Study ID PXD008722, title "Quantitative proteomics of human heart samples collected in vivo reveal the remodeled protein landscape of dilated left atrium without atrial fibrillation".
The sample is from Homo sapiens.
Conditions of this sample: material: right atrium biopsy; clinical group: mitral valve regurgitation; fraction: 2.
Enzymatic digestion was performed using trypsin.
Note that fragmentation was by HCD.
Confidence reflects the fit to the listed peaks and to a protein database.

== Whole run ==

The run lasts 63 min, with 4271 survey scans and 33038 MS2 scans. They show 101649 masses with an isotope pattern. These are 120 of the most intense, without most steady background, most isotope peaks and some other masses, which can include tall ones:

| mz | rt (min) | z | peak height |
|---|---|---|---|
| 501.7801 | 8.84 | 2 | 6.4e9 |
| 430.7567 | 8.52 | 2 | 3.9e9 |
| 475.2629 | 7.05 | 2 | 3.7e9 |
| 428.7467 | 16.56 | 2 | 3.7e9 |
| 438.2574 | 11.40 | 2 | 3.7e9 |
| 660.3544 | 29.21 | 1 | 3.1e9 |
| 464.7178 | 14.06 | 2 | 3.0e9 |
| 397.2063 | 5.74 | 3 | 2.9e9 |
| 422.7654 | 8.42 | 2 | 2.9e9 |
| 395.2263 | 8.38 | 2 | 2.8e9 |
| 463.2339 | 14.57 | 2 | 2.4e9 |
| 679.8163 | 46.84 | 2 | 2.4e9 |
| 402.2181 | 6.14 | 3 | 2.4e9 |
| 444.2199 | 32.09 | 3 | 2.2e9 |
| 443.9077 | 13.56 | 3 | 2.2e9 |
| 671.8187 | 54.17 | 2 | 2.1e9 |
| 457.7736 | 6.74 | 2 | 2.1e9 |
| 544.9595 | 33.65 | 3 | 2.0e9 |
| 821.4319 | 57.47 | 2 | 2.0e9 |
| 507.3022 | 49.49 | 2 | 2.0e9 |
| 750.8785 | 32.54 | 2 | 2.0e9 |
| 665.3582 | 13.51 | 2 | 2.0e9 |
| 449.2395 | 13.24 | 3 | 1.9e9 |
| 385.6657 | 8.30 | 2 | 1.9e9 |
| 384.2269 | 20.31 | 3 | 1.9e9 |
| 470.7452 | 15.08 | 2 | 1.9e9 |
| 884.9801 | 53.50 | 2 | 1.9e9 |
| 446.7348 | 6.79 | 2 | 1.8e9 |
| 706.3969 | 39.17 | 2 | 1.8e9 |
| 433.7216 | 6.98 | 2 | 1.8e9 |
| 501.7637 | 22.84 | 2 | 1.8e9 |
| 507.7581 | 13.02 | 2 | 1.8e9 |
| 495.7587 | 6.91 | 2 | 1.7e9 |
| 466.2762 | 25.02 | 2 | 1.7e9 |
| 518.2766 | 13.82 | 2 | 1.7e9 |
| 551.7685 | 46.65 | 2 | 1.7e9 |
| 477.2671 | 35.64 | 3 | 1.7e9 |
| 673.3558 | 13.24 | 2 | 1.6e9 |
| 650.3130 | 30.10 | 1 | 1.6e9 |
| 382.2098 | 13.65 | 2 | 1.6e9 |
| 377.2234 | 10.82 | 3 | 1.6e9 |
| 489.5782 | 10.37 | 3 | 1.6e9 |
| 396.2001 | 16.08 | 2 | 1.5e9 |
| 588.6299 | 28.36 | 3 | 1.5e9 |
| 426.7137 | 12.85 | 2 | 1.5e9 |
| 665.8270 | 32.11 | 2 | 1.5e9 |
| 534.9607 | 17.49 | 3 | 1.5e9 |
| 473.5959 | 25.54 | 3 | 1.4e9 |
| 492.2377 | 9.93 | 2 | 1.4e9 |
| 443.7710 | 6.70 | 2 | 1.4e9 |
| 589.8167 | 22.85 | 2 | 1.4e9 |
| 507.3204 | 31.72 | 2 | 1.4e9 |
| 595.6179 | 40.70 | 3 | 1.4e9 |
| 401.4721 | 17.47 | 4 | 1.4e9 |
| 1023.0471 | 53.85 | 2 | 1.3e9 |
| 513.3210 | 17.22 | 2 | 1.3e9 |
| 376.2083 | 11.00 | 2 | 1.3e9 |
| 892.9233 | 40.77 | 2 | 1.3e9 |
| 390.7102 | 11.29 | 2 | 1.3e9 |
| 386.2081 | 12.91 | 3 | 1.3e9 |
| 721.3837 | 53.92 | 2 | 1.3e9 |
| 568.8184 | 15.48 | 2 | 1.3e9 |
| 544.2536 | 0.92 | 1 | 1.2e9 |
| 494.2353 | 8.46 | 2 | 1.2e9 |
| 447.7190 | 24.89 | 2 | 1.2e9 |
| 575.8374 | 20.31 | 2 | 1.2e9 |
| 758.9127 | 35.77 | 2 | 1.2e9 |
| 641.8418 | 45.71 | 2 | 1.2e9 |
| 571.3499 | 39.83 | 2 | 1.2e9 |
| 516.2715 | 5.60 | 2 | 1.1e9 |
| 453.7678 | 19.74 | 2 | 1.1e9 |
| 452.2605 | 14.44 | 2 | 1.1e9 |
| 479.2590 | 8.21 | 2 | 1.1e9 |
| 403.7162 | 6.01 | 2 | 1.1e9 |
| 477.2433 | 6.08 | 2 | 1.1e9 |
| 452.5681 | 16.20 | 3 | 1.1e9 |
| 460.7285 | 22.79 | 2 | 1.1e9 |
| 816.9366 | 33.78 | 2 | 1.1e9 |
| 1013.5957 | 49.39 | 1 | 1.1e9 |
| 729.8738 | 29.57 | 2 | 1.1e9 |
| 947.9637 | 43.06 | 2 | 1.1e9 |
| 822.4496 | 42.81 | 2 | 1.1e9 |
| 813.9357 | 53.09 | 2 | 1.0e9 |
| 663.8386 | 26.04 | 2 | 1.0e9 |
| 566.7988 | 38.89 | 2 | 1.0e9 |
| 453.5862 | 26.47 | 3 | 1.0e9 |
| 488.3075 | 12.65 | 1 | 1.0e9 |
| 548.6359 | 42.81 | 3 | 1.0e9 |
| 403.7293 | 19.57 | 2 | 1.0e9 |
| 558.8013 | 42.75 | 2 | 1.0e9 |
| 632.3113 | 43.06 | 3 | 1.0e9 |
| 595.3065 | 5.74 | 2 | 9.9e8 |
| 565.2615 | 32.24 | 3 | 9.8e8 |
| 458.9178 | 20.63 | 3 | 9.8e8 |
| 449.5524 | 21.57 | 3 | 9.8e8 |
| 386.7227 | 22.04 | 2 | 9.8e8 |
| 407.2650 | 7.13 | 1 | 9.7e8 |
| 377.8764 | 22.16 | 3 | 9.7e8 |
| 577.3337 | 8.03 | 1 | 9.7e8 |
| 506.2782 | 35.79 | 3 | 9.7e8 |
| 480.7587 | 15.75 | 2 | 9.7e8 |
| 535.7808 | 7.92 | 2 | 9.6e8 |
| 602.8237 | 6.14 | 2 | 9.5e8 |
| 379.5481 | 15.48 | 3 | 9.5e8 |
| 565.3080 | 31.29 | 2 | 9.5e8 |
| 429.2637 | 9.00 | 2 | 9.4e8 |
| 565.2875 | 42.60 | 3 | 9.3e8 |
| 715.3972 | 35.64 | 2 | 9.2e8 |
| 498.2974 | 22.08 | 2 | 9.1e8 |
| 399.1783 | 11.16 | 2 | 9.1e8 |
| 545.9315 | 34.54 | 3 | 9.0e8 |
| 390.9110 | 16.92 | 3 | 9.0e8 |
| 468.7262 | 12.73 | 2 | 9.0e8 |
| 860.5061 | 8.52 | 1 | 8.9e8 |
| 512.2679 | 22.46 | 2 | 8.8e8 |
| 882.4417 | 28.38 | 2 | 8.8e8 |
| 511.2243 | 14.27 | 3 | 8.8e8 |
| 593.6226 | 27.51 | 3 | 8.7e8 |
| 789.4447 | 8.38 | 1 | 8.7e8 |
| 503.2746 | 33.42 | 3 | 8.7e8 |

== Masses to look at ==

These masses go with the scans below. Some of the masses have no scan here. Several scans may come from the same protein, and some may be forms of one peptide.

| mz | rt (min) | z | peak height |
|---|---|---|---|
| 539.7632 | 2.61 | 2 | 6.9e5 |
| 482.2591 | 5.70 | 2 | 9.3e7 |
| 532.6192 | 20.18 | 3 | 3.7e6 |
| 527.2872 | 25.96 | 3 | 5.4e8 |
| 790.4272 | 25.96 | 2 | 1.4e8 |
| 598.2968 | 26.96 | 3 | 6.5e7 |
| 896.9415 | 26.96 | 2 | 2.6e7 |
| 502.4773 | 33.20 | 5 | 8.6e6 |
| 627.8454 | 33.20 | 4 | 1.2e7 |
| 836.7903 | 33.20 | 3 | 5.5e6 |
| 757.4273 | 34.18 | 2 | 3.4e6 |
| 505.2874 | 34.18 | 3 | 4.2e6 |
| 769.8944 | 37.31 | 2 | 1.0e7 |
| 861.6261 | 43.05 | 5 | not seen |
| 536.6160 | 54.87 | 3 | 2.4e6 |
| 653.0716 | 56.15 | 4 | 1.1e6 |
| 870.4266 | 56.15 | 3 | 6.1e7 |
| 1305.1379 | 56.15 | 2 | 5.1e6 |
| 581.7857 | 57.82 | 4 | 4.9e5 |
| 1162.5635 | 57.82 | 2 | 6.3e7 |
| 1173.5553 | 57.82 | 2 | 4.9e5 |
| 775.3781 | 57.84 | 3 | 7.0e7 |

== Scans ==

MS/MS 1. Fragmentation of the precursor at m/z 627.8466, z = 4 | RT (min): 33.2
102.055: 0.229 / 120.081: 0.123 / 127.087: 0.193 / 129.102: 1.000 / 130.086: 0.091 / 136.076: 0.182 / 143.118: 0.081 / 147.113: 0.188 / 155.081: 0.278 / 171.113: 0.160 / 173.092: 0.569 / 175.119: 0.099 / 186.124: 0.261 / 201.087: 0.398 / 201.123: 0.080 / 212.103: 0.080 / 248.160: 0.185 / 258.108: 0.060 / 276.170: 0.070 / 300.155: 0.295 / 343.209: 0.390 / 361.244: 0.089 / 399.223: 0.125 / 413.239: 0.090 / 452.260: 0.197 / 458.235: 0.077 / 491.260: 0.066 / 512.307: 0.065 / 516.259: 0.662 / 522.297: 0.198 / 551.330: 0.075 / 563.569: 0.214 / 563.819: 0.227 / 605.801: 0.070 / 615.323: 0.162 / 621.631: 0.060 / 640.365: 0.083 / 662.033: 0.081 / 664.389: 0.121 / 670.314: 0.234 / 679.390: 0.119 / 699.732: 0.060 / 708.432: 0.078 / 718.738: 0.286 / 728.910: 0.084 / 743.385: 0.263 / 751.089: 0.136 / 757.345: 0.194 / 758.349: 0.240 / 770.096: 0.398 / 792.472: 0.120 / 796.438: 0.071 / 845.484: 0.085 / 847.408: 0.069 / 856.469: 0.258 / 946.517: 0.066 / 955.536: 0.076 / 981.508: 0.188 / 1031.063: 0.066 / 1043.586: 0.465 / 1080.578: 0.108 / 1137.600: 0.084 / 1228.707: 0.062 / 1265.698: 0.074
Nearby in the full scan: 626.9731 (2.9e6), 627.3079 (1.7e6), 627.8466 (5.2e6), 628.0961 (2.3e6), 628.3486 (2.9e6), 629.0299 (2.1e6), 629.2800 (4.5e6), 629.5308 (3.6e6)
Plausible peptides: {"AEGPGLNRTGVEVGKPTHFTVLTK": 0.99}
Annotated peaks: y1 = 147.113; y2 = 248.160; y3 = 361.244; y6 = 708.432; y7 = 845.484; y9 = 1043.586; y9(2+) = 522.297; y11 = 1228.707; y12(2+) = 664.389; y13(2+) = 728.910; y18(3+) = 662.033; y19(3+) = 699.732; y20(3+) = 718.738; y21(3+) = 751.089; y21(4+) = 563.569; y22(3+) = 770.096; b2 = 201.087; b3 = 258.108; y1-H2O = 129.102; y1-NH3 = 130.086; a2 = 173.092; int GPG = 212.103; Imm-E = 102.055; Imm-F = 120.081; y21(4+) iso1 = 563.819

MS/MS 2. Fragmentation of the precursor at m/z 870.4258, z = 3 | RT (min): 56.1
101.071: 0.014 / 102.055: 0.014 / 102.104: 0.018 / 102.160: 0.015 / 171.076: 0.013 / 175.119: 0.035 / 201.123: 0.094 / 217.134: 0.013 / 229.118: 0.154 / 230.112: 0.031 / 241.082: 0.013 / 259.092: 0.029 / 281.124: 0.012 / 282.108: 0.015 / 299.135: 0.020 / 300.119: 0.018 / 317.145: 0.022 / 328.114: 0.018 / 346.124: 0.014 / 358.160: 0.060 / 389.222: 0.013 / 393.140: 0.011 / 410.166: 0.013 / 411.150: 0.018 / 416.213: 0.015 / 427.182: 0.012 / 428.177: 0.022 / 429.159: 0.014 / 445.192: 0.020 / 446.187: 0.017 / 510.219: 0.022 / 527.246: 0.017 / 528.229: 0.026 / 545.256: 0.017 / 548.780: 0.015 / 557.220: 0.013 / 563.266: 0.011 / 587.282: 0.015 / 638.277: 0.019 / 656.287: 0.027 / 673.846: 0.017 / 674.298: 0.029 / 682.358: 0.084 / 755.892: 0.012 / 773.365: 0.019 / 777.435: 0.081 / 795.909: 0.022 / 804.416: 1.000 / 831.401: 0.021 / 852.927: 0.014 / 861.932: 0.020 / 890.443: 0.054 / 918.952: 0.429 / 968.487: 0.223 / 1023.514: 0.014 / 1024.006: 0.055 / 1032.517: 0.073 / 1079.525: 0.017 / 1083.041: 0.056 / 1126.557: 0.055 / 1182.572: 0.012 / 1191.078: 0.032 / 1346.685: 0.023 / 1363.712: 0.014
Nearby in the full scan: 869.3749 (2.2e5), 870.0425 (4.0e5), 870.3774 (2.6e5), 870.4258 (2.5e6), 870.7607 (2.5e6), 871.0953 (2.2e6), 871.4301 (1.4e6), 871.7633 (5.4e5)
Plausible peptides: {"VEESTQVGGDPFPAVFGDFLGRER": 0.99}
Annotated peaks: y1 = 175.119; y6 = 777.435; y6(2+) = 389.222; y9(2+) = 548.780; y12 = 1363.712; y12(2+) = 682.358; y13(2+) = 755.892; y14(2+) = 804.416; y15(2+) = 861.932; y16(2+) = 890.443; y17(2+) = 918.952; y18(2+) = 968.487; y19(2+) = 1032.517; y20(2+) = 1083.041; y21(2+) = 1126.557; y22(2+) = 1191.078; b2 = 229.118; b3 = 358.160; b4 = 445.192; b6 = 674.298; b7 = 773.365; y9-NH3 = 1079.525; y12-NH3 = 1346.685; y12-NH3(2+) = 673.846; y14-NH3(2+) = 795.909; y15-H2O(2+) = 852.927; y19-H2O(2+) = 1023.514; y19-NH3(2+) = 1024.006; y22-NH3(2+) = 1182.572; b4-H2O = 427.182; b5-H2O = 528.229; b6-H2O = 656.287; a2 = 201.123; int TQ = 230.112; int EE-H2O = 241.082; int EE = 259.092; int STQ-H2O = 299.135; int STQ = 317.145; int EES-H2O = 328.114; int EES = 346.124; int STQV = 416.213; int ESTQ = 446.187; int PAVFGD = 587.282; Imm-Q = 101.071; Imm-E = 102.055

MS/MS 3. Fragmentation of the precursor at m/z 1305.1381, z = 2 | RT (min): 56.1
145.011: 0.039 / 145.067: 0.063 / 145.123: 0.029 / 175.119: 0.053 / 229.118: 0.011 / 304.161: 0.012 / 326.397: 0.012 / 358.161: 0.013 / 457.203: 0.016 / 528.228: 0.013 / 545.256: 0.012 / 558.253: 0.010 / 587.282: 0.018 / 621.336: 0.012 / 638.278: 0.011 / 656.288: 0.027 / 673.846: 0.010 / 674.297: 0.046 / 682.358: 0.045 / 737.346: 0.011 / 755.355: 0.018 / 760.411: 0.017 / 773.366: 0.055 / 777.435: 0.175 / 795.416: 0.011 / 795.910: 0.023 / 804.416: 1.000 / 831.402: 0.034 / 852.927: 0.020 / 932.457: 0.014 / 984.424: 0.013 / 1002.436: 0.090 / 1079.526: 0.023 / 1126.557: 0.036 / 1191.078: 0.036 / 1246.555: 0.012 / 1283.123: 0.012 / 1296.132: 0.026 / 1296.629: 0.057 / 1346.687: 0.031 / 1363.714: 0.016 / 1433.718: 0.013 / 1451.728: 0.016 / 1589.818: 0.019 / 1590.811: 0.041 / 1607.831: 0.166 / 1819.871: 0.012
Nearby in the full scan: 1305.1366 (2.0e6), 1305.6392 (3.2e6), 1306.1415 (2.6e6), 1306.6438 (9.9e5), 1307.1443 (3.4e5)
Same neutral mass as scan 2, at another charge and at about the same time. The peaks in common include that scan's b7, y1, y6, y12, y12(2+), y14(2+), y21(2+) and y22(2+).
Plausible peptides: {"VEESTQVGGDPFPAVFGDFLGRER": 0.90}
Annotated peaks: y1 = 175.119; y2 = 304.161; y6 = 777.435; y12 = 1363.714; y12(2+) = 682.358; y14 = 1607.831; y14(2+) = 804.416; y21(2+) = 1126.557; y22(2+) = 1191.078; b2 = 229.118; b3 = 358.161; b6 = 674.297; b7 = 773.366; b10 = 1002.436; b12 = 1246.555; y6-NH3 = 760.411; y8-NH3 = 932.457; y9-NH3 = 1079.526; y12-NH3 = 1346.687; y12-NH3(2+) = 673.846; y14-H2O = 1589.818; y14-NH3 = 1590.811; y14-H2O(2+) = 795.416; y14-NH3(2+) = 795.910; y15-H2O(2+) = 852.927; y17-NH3 = 1819.871; b5-H2O = 528.228; b6-H2O = 656.288; b7-H2O = 755.355; b10-H2O = 984.424; p-H2O(2+) = 1296.132; p-NH3(2+) = 1296.629; int PAVFGD = 587.282

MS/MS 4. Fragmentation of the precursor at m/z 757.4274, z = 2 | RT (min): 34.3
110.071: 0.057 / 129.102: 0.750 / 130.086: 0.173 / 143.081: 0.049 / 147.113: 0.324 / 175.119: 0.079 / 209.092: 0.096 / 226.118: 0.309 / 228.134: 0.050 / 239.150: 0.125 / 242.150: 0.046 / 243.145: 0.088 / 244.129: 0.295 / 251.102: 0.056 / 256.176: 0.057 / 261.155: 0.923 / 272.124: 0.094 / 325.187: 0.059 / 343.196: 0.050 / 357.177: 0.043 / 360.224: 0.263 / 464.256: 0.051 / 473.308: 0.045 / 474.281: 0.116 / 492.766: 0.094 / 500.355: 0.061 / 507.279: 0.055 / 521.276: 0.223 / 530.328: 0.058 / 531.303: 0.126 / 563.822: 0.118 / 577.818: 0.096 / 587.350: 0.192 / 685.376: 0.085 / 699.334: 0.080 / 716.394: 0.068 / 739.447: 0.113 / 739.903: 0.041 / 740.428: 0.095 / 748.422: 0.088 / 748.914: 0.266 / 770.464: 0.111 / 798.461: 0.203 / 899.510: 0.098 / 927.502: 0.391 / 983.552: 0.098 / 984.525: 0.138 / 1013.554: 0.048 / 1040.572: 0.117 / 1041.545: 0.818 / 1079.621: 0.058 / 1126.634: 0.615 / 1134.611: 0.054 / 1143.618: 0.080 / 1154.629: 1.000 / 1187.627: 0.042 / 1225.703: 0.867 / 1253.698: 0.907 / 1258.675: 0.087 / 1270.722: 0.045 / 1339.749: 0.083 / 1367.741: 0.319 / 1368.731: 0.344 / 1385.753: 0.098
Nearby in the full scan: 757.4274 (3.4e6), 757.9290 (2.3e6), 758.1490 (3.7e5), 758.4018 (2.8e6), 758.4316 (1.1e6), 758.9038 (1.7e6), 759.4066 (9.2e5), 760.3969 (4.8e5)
Plausible peptides: {"VRAFGPGLEGGLVNK": 0.99}
Annotated peaks: y1 = 147.113; y2 = 261.155; y3 = 360.224; y4 = 473.308; y5 = 530.328; y6 = 587.350; y7 = 716.394; y10 = 983.552; y11 = 1040.572; y13 = 1258.675; b2 = 256.176; b4 = 474.281; b5 = 531.303; b7 = 685.376; b8 = 798.461; b9 = 927.502; b9(2+) = 464.256; b10 = 984.525; b10(2+) = 492.766; b11 = 1041.545; b11(2+) = 521.276; b12 = 1154.629; b12(2+) = 577.818; b13 = 1253.698; b14 = 1367.741; y1-H2O = 129.102; y1-NH3 = 130.086; y2-H2O = 243.145; y2-NH3 = 244.129; b2-NH3 = 239.150; a8 = 770.464; a9 = 899.510; a11 = 1013.554; a12 = 1126.634; a13 = 1225.703; a14 = 1339.749; p-H2O(2+) = 748.422; p-NH3(2+) = 748.914; int GGL = 228.134; int GPGL = 325.187; int GLEG = 357.177

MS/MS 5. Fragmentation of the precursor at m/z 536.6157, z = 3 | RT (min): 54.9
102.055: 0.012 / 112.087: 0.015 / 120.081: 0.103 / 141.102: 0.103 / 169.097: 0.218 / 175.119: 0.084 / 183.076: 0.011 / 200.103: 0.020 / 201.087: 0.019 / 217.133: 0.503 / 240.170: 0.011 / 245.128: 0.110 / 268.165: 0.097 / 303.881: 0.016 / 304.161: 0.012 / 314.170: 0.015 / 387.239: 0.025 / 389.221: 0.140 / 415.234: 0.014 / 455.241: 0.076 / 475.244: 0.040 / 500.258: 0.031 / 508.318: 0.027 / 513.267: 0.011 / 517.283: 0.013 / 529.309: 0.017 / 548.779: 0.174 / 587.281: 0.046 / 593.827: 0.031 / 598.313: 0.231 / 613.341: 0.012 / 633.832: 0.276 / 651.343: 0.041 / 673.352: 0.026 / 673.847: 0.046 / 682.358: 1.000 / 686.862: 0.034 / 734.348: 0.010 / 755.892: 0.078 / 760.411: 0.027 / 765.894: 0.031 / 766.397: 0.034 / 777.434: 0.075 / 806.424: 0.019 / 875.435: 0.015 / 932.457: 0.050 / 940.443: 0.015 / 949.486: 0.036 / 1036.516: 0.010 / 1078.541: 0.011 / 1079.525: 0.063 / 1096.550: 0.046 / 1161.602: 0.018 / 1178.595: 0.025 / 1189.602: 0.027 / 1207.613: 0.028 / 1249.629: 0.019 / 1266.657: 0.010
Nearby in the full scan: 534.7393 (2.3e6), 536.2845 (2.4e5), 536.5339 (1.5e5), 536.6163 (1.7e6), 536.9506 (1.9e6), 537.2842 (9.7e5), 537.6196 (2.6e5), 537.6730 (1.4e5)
Relative to scan 2, this peptide measures about 1001.43 Da lighter. The peaks in common include scan 2's y1, y6, y6(2+), y9(2+), y12(2+) and y13(2+).
Plausible peptides: {"PFPAVFGDFLGRER": 0.99}
Annotated peaks: y1 = 175.119; y2 = 304.161; y4 = 517.283; y6 = 777.434; y6(2+) = 389.221; y8 = 949.486; y8(2+) = 475.244; y9 = 1096.550; y9(2+) = 548.779; y10(2+) = 598.313; y11 = 1266.657; y11(2+) = 633.832; y12(2+) = 682.358; y12(3+) = 455.241; y13(2+) = 755.892; b2 = 245.128; y4-NH3 = 500.258; y5-NH3 = 613.341; y6-NH3 = 760.411; y7-NH3 = 875.435; y8-NH3 = 932.457; y9-H2O = 1078.541; y9-NH3 = 1079.525; y10-NH3 = 1178.595; y11-NH3 = 1249.629; y12-H2O(2+) = 673.352; y12-NH3(2+) = 673.847; a2 = 217.133; int PA-CO = 141.102; int PA = 169.097; int PAV = 268.165; int FPAV = 415.234; int PAVFGD = 587.281; Imm-E = 102.055; Imm-R-NH3 = 112.087; Imm-F = 120.081

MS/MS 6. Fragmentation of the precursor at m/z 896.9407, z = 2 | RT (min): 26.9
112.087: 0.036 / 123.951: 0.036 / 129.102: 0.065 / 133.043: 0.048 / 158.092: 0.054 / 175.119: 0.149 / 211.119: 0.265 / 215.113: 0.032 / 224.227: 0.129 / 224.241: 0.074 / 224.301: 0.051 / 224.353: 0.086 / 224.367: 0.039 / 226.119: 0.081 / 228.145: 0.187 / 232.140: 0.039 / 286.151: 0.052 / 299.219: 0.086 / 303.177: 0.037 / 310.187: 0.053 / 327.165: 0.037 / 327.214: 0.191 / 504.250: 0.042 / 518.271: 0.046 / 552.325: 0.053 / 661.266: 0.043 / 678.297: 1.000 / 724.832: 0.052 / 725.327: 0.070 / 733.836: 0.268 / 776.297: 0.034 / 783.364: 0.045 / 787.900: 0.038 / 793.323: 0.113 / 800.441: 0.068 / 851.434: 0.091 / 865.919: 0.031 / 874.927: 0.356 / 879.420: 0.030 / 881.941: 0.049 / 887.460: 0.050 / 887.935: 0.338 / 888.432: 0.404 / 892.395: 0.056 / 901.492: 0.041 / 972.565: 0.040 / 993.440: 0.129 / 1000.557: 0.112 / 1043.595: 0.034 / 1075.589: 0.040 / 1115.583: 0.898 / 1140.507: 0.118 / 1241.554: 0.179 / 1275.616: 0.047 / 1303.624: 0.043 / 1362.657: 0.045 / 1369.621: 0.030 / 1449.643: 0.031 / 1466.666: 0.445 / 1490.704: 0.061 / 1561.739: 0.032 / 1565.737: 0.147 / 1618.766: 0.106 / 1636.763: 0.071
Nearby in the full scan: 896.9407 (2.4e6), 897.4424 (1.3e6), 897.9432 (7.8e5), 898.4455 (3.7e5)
Plausible peptides: {"ARVPQTFTVDC[Carbamidomethyl]SQAGR": 0.99}
Annotated peaks: y1 = 175.119; y2 = 232.140; y3 = 303.177; y5 = 518.271; y6 = 678.297; y7 = 793.323; y8 = 892.395; y9 = 993.440; y10 = 1140.507; y11 = 1241.554; y12 = 1369.621; y13 = 1466.666; y13(2+) = 733.836; y14 = 1565.737; b2 = 228.145; b3 = 327.214; b5 = 552.325; b7 = 800.441; b8 = 901.492; b9 = 1000.557; b10 = 1115.583; b11 = 1275.616; b12 = 1362.657; b13 = 1490.704; b14 = 1561.739; b15 = 1618.766; y1-NH3 = 158.092; y2-NH3 = 215.113; y3-NH3 = 286.151; y6-NH3 = 661.266; y7-NH3 = 776.297; y13-NH3 = 1449.643; y13-H2O(2+) = 724.832; y13-NH3(2+) = 725.327; b2-NH3 = 211.119; b3-NH3 = 310.187; a3 = 299.219; a9 = 972.565; p-H2O(2+) = 887.935; p-NH3(2+) = 888.432; int PQ = 226.119; int PQT = 327.165; Imm-R-NH3 = 112.087; Imm-C(cam) = 133.043

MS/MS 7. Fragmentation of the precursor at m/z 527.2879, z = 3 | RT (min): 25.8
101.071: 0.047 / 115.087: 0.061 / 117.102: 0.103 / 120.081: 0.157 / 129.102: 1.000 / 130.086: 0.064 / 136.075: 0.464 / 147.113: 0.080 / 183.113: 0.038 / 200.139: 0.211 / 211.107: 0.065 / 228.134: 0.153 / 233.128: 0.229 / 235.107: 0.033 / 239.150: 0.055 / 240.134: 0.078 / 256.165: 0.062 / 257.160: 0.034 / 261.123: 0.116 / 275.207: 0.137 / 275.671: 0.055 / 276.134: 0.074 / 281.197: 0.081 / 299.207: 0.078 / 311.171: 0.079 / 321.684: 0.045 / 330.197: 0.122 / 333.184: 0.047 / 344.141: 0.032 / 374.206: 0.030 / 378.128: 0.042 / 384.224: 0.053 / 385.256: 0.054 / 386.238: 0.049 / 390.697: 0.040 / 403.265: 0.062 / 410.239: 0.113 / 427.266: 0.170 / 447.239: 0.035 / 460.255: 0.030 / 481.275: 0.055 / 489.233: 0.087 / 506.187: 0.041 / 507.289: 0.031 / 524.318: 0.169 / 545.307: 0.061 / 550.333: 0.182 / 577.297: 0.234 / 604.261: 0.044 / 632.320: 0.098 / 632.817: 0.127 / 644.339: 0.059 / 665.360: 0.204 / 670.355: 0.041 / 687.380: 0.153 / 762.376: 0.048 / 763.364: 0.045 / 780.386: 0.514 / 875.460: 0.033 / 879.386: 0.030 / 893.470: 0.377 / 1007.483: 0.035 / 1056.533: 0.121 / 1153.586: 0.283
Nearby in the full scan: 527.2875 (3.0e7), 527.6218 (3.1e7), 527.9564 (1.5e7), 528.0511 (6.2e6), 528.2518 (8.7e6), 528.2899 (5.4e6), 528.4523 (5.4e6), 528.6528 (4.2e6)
Plausible peptides: {"AKVQPYLDDFQKK": 0.99}
Annotated peaks: y1 = 147.113; y2 = 275.207; y3 = 403.265; y4 = 550.333; y4(2+) = 275.671; y5 = 665.360; y5(2+) = 333.184; y6 = 780.386; y6(2+) = 390.697; y7 = 893.470; y7(2+) = 447.239; y8 = 1056.533; y9 = 1153.586; y9(2+) = 577.297; b2 = 200.139; b3 = 299.207; b4 = 427.266; b5 = 524.318; b6 = 687.380; y1-H2O = 129.102; y1-NH3 = 130.086; y3-H2O = 385.256; y3-NH3 = 386.238; y6-H2O = 762.376; y6-NH3 = 763.364; y7-H2O = 875.460; y10-H2O(2+) = 632.320; y10-NH3(2+) = 632.817; b2-NH3 = 183.113; b3-H2O = 281.197; b4-NH3 = 410.239; b5-NH3 = 507.289; b6-NH3 = 670.355; int VQ = 228.134; int PY-CO = 233.128; int QK = 257.160; int PY = 261.123; int FQ = 276.134; int PYL = 374.206; int DDF = 378.128; int PYLD = 489.233; int DDFQ = 506.187; int PYLDD = 604.261; Imm-Q = 101.071; Imm-F = 120.081; Imm-Y = 136.075

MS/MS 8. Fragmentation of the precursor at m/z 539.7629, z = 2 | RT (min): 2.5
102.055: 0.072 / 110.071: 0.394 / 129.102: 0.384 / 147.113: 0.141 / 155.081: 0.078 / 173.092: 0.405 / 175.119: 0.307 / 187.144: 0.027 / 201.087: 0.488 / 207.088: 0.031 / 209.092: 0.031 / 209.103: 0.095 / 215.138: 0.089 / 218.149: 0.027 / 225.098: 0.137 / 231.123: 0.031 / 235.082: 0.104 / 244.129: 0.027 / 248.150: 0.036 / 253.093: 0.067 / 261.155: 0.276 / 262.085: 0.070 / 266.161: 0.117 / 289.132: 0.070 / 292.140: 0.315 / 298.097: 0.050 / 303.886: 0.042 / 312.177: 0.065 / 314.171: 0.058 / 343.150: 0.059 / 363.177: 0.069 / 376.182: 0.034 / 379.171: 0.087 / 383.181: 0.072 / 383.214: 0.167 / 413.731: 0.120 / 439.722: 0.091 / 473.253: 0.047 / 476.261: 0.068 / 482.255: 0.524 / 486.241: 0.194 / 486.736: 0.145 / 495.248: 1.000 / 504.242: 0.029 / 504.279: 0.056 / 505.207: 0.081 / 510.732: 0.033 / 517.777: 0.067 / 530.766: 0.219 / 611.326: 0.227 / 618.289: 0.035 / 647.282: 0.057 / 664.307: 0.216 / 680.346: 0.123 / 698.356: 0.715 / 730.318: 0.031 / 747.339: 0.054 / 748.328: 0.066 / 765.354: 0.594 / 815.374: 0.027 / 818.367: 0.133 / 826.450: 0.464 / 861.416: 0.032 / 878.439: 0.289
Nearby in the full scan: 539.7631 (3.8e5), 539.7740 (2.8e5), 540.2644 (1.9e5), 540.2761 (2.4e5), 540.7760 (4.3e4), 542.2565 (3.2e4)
Plausible peptides: {"AEITC[Carbamidomethyl]KDNK": 0.99}
Annotated peaks: y1 = 147.113; y2 = 261.155; y3 = 376.182; y4 = 504.279; y5 = 664.307; y6 = 765.354; y6(2+) = 383.181; y7 = 878.439; y7(2+) = 439.722; y8(2+) = 504.242; b2 = 201.087; b3 = 314.171; b7 = 818.367; y1-H2O = 129.102; y2-NH3 = 244.129; y5-NH3 = 647.282; y6-H2O = 747.339; y6-NH3 = 748.328; y7-NH3 = 861.416; a2 = 173.092; int IT-CO = 187.144; int IT = 215.138; int TC[Carbamidomethyl] = 262.085; int C[Carbamidomethyl]K = 289.132; int TC[Carbamidomethyl]KD = 505.207; Imm-E = 102.055

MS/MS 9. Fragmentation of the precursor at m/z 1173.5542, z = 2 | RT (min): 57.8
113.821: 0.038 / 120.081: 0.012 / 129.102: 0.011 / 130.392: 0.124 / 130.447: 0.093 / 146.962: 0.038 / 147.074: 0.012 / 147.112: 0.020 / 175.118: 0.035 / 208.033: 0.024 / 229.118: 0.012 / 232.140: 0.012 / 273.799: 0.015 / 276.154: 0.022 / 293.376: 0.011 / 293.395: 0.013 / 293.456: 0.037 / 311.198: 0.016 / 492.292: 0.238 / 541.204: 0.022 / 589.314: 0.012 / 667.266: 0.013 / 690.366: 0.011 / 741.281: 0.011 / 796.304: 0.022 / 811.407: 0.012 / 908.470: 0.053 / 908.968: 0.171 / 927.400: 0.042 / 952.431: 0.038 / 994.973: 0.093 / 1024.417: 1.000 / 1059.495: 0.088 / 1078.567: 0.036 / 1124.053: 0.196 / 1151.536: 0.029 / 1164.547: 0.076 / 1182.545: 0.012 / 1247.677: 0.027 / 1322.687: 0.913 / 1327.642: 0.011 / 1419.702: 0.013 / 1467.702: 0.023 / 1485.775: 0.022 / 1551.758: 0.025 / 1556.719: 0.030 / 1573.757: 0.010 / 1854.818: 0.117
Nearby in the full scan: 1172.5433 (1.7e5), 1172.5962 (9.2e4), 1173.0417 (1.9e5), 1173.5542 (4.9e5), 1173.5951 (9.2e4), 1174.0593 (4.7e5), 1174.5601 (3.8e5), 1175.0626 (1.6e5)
Plausible peptides: {"VEESTQVGGDPFPAVFGDFLGR, carrying a sodium ion in place of a proton (+21.982 Da) at an undetermined site": 0.40, "something else": 0.60}
Annotated peaks: y1 = 175.118; y2 = 232.140; y4 = 492.292; y7 = 811.407; y10 = 1078.567; y12 = 1322.687; y15 = 1551.758; y20(2+) = 1059.495; b2 = 229.118; b10 = 1024.417; b18 = 1854.818; y5-H2O = 589.314; y13-H2O = 1419.702; p-H2O(2+) = 1164.547; Imm-F = 120.081

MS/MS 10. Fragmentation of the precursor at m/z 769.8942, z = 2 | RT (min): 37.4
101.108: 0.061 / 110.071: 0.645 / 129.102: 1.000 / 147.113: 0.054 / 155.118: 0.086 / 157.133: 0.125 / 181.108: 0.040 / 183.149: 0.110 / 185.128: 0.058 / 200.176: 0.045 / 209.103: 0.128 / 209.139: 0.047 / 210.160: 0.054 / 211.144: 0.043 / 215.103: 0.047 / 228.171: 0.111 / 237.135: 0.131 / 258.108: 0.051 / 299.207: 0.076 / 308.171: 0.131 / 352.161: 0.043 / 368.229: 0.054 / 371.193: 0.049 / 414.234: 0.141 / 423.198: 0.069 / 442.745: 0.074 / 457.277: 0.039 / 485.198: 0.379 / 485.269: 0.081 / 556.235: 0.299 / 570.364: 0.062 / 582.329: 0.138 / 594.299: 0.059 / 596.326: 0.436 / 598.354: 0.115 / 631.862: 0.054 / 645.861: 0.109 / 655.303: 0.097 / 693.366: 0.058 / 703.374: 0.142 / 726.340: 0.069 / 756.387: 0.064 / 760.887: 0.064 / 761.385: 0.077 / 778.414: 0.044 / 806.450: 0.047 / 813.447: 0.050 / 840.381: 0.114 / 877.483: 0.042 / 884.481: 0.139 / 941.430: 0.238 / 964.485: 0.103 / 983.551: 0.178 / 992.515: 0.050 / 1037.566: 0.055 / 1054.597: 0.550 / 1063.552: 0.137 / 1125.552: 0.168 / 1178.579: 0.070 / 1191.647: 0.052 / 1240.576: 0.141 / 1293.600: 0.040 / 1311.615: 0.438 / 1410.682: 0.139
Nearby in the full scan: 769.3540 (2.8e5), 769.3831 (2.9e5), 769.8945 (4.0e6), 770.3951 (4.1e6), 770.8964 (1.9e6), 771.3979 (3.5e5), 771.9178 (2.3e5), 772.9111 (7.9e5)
Plausible peptides: {"KVASSASEELQSFR": 0.60, "something else": 0.40}
Annotated peaks: y11 = 1240.576; y12 = 1311.615; y13 = 1410.682; b2 = 228.171; b3 = 299.207; y12-H2O = 1293.600; b2-H2O = 210.160; b2-NH3 = 211.144; b4-H2O = 368.229; a1 = 101.108; a2 = 200.176; p-H2O(2+) = 760.887; p-NH3(2+) = 761.385

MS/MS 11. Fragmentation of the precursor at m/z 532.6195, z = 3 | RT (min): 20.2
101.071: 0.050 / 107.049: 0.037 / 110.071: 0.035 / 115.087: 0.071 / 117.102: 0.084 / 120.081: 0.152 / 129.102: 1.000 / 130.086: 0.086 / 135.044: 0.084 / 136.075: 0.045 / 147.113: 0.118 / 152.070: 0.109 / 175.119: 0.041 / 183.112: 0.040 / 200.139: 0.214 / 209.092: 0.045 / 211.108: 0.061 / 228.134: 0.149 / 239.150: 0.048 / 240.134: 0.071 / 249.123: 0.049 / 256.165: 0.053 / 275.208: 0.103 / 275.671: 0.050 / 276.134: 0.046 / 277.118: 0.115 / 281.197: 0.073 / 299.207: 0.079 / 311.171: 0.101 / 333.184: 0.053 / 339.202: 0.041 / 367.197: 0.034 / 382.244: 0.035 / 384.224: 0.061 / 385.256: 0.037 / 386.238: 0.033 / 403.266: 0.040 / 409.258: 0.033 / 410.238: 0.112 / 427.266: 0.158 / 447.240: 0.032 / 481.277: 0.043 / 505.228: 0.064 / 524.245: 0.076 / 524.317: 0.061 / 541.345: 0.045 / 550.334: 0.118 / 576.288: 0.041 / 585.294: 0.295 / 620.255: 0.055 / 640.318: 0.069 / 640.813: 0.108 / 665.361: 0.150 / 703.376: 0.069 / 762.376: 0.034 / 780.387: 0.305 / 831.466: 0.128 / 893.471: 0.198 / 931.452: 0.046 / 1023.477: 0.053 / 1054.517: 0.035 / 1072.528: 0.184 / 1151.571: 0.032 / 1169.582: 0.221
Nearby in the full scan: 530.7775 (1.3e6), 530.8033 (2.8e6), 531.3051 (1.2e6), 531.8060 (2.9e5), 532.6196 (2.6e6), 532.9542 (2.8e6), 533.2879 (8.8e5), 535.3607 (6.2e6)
Plausible peptides: no confident match

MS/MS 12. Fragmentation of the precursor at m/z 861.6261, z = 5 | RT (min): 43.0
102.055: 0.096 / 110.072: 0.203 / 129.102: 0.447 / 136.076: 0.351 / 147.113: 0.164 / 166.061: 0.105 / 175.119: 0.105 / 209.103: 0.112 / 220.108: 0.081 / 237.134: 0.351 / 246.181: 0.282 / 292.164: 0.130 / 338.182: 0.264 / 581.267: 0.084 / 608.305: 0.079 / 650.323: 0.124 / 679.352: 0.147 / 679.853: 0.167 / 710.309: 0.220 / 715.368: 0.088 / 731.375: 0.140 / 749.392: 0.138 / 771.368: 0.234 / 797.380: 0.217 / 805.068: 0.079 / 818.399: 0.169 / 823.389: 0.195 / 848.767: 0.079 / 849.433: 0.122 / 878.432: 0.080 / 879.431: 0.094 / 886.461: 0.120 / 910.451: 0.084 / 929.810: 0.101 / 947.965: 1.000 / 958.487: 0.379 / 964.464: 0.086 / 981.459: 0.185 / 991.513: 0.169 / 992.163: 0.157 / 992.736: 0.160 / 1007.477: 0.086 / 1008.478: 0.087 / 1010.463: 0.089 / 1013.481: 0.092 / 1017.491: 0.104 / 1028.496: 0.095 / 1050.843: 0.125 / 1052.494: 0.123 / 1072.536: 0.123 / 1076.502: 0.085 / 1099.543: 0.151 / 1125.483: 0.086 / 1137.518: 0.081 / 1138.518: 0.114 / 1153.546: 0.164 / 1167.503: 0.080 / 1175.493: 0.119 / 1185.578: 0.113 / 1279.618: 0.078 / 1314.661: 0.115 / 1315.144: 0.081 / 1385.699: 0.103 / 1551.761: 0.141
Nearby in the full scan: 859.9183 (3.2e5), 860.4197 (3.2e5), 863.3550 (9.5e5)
Plausible peptides: {"VHTPSGAVEEC[Carbamidomethyl]YVSELDSDKHTIRFIPHENGVHSIDVK isolated at M+2": 0.85, "something else": 0.15}
Annotated peaks: y1 = 147.113; y2 = 246.181; y22(3+) = 848.767; y23(3+) = 886.461; y25(3+) = 958.487; y26(3+) = 991.513; b2 = 237.134; b3 = 338.182; b7 = 650.323; b8 = 749.392; b9 = 878.432; b10 = 1007.477; b11 = 1167.503; y1-H2O = 129.102; b8-H2O = 731.375; Imm-E = 102.055; Imm-H = 110.072; Imm-Y = 136.076; b9 iso1 = 879.431; b10 iso1 = 1008.478

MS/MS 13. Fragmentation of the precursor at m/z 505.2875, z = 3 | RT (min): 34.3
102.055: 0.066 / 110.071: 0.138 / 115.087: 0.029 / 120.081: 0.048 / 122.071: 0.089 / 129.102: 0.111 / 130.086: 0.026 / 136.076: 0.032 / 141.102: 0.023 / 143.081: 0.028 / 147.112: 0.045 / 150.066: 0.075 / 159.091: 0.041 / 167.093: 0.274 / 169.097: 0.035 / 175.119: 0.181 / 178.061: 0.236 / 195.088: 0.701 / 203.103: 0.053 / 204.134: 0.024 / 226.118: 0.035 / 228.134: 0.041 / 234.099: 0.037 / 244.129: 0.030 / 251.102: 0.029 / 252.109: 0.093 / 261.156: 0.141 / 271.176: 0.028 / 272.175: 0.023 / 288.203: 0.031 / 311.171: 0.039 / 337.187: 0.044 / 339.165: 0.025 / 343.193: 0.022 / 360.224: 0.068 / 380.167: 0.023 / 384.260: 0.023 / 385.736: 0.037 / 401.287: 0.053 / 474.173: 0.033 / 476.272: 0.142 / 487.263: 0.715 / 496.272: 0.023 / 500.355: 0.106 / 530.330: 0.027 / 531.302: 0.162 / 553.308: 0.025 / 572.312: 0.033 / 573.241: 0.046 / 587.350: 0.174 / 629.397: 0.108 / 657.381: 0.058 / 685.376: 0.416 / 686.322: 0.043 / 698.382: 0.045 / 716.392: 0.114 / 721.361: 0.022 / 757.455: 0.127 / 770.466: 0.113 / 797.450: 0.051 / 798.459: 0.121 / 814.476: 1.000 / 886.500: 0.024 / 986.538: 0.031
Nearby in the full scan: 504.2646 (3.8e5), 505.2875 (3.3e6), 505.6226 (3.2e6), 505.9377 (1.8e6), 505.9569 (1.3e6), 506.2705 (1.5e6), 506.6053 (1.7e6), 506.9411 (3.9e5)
Same neutral mass as scan 4, at another charge and at about the same time. Shared peaks include scan 4's b7, b8, y1, y2, y3, y5, y6 and y7.
Plausible peptides: {"VRAFGPGLEGGLVNK": 0.99}
Annotated peaks: y1 = 147.112; y2 = 261.156; y3 = 360.224; y5 = 530.330; y6 = 587.350; y7 = 716.392; y9 = 886.500; b5 = 531.302; b7 = 685.376; b7(2+) = 343.193; b8 = 798.459; y1-H2O = 129.102; y1-NH3 = 130.086; y2-NH3 = 244.129; y7-H2O = 698.382; b2-NH3(2+) = 120.081; a7 = 657.381; a8 = 770.466; int GGL = 228.134; Imm-E = 102.055

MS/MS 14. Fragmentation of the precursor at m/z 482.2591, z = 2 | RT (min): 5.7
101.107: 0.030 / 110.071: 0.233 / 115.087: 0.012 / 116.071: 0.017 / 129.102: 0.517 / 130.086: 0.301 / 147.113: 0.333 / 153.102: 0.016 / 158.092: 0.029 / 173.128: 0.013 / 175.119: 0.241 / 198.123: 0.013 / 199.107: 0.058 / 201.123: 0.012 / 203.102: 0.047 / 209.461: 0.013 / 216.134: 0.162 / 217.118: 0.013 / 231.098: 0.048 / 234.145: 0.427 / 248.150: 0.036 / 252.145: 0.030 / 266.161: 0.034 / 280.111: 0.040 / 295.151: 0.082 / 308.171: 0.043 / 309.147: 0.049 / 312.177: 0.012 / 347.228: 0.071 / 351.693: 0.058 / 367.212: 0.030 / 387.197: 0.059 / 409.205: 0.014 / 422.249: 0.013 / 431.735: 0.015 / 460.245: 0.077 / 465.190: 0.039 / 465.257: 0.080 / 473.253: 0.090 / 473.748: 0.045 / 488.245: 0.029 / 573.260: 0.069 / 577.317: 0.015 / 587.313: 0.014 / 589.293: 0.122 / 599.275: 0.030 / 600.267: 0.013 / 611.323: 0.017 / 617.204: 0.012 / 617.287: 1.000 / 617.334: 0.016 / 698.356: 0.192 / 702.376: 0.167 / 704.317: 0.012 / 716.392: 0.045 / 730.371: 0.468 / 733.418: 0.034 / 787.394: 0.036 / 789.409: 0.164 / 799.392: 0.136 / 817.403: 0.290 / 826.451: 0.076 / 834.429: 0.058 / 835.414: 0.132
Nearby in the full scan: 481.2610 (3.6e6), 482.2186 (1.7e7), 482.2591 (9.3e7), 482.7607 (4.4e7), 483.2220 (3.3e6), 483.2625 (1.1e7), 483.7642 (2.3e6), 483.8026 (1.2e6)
Plausible peptides: {"TERTEISK": 0.99}
Annotated peaks: y1 = 147.113; y2 = 234.145; y3 = 347.228; y5 = 577.317; y6 = 733.418; y6(2+) = 367.212; y7(2+) = 431.735; b2 = 231.098; b3 = 387.197; b4 = 488.245; b5 = 617.287; b5(2+) = 309.147; b6 = 730.371; b7 = 817.403; b7(2+) = 409.205; y1-H2O = 129.102; y1-NH3 = 130.086; y2-H2O = 216.134; y2-NH3 = 217.118; y6-NH3 = 716.392; b5-H2O = 599.275; b5-NH3 = 600.267; b7-H2O = 799.392; a2 = 203.102; a5 = 589.293; a6 = 702.376; a7 = 789.409; p-H2O(2+) = 473.253; p-NH3(2+) = 473.748; int IS-CO = 173.128; int IS = 201.123; Imm-K = 101.107

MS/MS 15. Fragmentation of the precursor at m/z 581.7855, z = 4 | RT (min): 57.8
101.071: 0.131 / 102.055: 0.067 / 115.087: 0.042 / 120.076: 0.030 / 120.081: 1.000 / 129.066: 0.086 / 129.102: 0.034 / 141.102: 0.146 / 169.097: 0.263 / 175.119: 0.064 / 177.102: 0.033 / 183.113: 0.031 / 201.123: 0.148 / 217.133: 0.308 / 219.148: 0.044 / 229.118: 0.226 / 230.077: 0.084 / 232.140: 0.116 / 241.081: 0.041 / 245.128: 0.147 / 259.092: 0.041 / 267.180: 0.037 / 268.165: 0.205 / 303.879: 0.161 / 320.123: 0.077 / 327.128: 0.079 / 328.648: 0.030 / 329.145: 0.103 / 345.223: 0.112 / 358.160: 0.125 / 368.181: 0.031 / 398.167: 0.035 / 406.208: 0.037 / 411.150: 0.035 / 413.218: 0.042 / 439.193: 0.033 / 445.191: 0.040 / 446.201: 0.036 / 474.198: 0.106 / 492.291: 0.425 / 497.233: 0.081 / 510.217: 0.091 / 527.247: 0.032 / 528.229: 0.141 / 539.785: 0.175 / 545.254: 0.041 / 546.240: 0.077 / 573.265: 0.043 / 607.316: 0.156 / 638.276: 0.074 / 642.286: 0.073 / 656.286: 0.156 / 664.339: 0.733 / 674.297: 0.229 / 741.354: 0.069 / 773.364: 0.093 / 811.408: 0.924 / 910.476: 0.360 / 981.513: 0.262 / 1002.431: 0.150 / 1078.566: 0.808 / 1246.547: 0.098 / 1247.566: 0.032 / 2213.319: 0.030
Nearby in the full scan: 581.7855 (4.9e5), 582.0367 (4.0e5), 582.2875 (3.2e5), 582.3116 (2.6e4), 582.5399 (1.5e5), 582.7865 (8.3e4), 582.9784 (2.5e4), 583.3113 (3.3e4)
Relative to scan 2, this peptide measures about 285.14 Da lighter. Shared peaks include scan 2's b2, b3, b4, b6, b7 and y1. Moved by the same mass, divided by the ion's charge: that scan's y6 to 492.291 (y4 here), y9(2+) to 406.208 (y7(2+) here), y12 to 1078.566 (y10 here), y12(2+) to 539.785 (y10(2+) here).
Plausible peptides: {"VEESTQVGGDPFPAVFGDFLGR": 0.99}
Annotated peaks: y1 = 175.119; y2 = 232.140; y3 = 345.223; y4 = 492.291; y5 = 607.316; y6 = 664.339; y7 = 811.408; y7(2+) = 406.208; y8 = 910.476; y9 = 981.513; y10 = 1078.566; y10(2+) = 539.785; b2 = 229.118; b3 = 358.160; b4 = 445.191; b5 = 546.240; b6 = 674.297; b7 = 773.364; b10 = 1002.431; b12 = 1246.547; b5-H2O = 528.229; b6-H2O = 656.286; a2 = 201.123; int PA-CO = 141.102; int PA = 169.097; int PF-CO = 217.133; int GGD = 230.077; int EE-H2O = 241.081; int PF = 245.128; int EE = 259.092; int PAV = 268.165; int FGD = 320.123; int GGDP = 327.128; int VGGD = 329.145; int PFPA = 413.218; Imm-Q = 101.071; Imm-E = 102.055; Imm-F = 120.081

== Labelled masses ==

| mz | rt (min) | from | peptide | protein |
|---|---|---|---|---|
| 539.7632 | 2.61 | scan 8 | AEITC[Carbamidomethyl]KDNK | FLNC |
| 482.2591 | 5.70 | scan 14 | TERTEISK | FLNC |
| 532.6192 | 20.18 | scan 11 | unassigned | - |
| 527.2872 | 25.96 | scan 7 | AKVQPYLDDFQKK | APOA1 |
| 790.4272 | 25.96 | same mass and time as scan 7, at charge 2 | AKVQPYLDDFQKK | APOA1 |
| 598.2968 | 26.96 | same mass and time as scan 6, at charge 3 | ARVPQTFTVDC[Carbamidomethyl]SQAGR | FLNC |
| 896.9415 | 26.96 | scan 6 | ARVPQTFTVDC[Carbamidomethyl]SQAGR | FLNC |
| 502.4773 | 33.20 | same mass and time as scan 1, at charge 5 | AEGPGLNRTGVEVGKPTHFTVLTK | FLNC |
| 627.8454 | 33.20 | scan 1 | AEGPGLNRTGVEVGKPTHFTVLTK | FLNC |
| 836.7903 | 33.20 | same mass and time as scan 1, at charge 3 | AEGPGLNRTGVEVGKPTHFTVLTK | FLNC |
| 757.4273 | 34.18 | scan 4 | VRAFGPGLEGGLVNK | FLNC |
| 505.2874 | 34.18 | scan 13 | VRAFGPGLEGGLVNK | FLNC |
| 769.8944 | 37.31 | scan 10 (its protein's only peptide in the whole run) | KVASSASEELQSFR (uncertain) | COBL, if the peptide is right (rests on one peptide) |
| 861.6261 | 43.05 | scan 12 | VHTPSGAVEEC[Carbamidomethyl]YVSELDSDKHTIRFIPHENGVHSIDVK isolated at M+2 | FLNC |
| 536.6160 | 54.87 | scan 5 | PFPAVFGDFLGRER | FLNC |
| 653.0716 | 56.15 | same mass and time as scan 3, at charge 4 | VEESTQVGGDPFPAVFGDFLGRER | FLNC |
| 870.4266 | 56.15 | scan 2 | VEESTQVGGDPFPAVFGDFLGRER | FLNC |
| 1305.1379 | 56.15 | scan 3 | VEESTQVGGDPFPAVFGDFLGRER | FLNC |
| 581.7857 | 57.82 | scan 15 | VEESTQVGGDPFPAVFGDFLGR | FLNC |
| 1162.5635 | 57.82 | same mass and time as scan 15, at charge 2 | VEESTQVGGDPFPAVFGDFLGR | FLNC |
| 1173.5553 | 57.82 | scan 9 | VEESTQVGGDPFPAVFGDFLGR, carrying a sodium ion in place of a proton (+21.982 Da) at an undetermined site (only a guess) | FLNC, if the peptide is right |
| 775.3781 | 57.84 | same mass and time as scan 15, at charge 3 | VEESTQVGGDPFPAVFGDFLGR | FLNC |

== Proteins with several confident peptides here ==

- Scans 1, 2, 3, 4, 5, 6, 8, 12, 13, 14 and 15: 9 peptides of Filamin-C (FLNC, Q14315). These scans cover residues 872-895, 1353-1367, 1459-1474, 1902-1910, 2188-2195, 2207-2230 and 2444-2481 of its 2725 residues. Scan 9 may belong here too.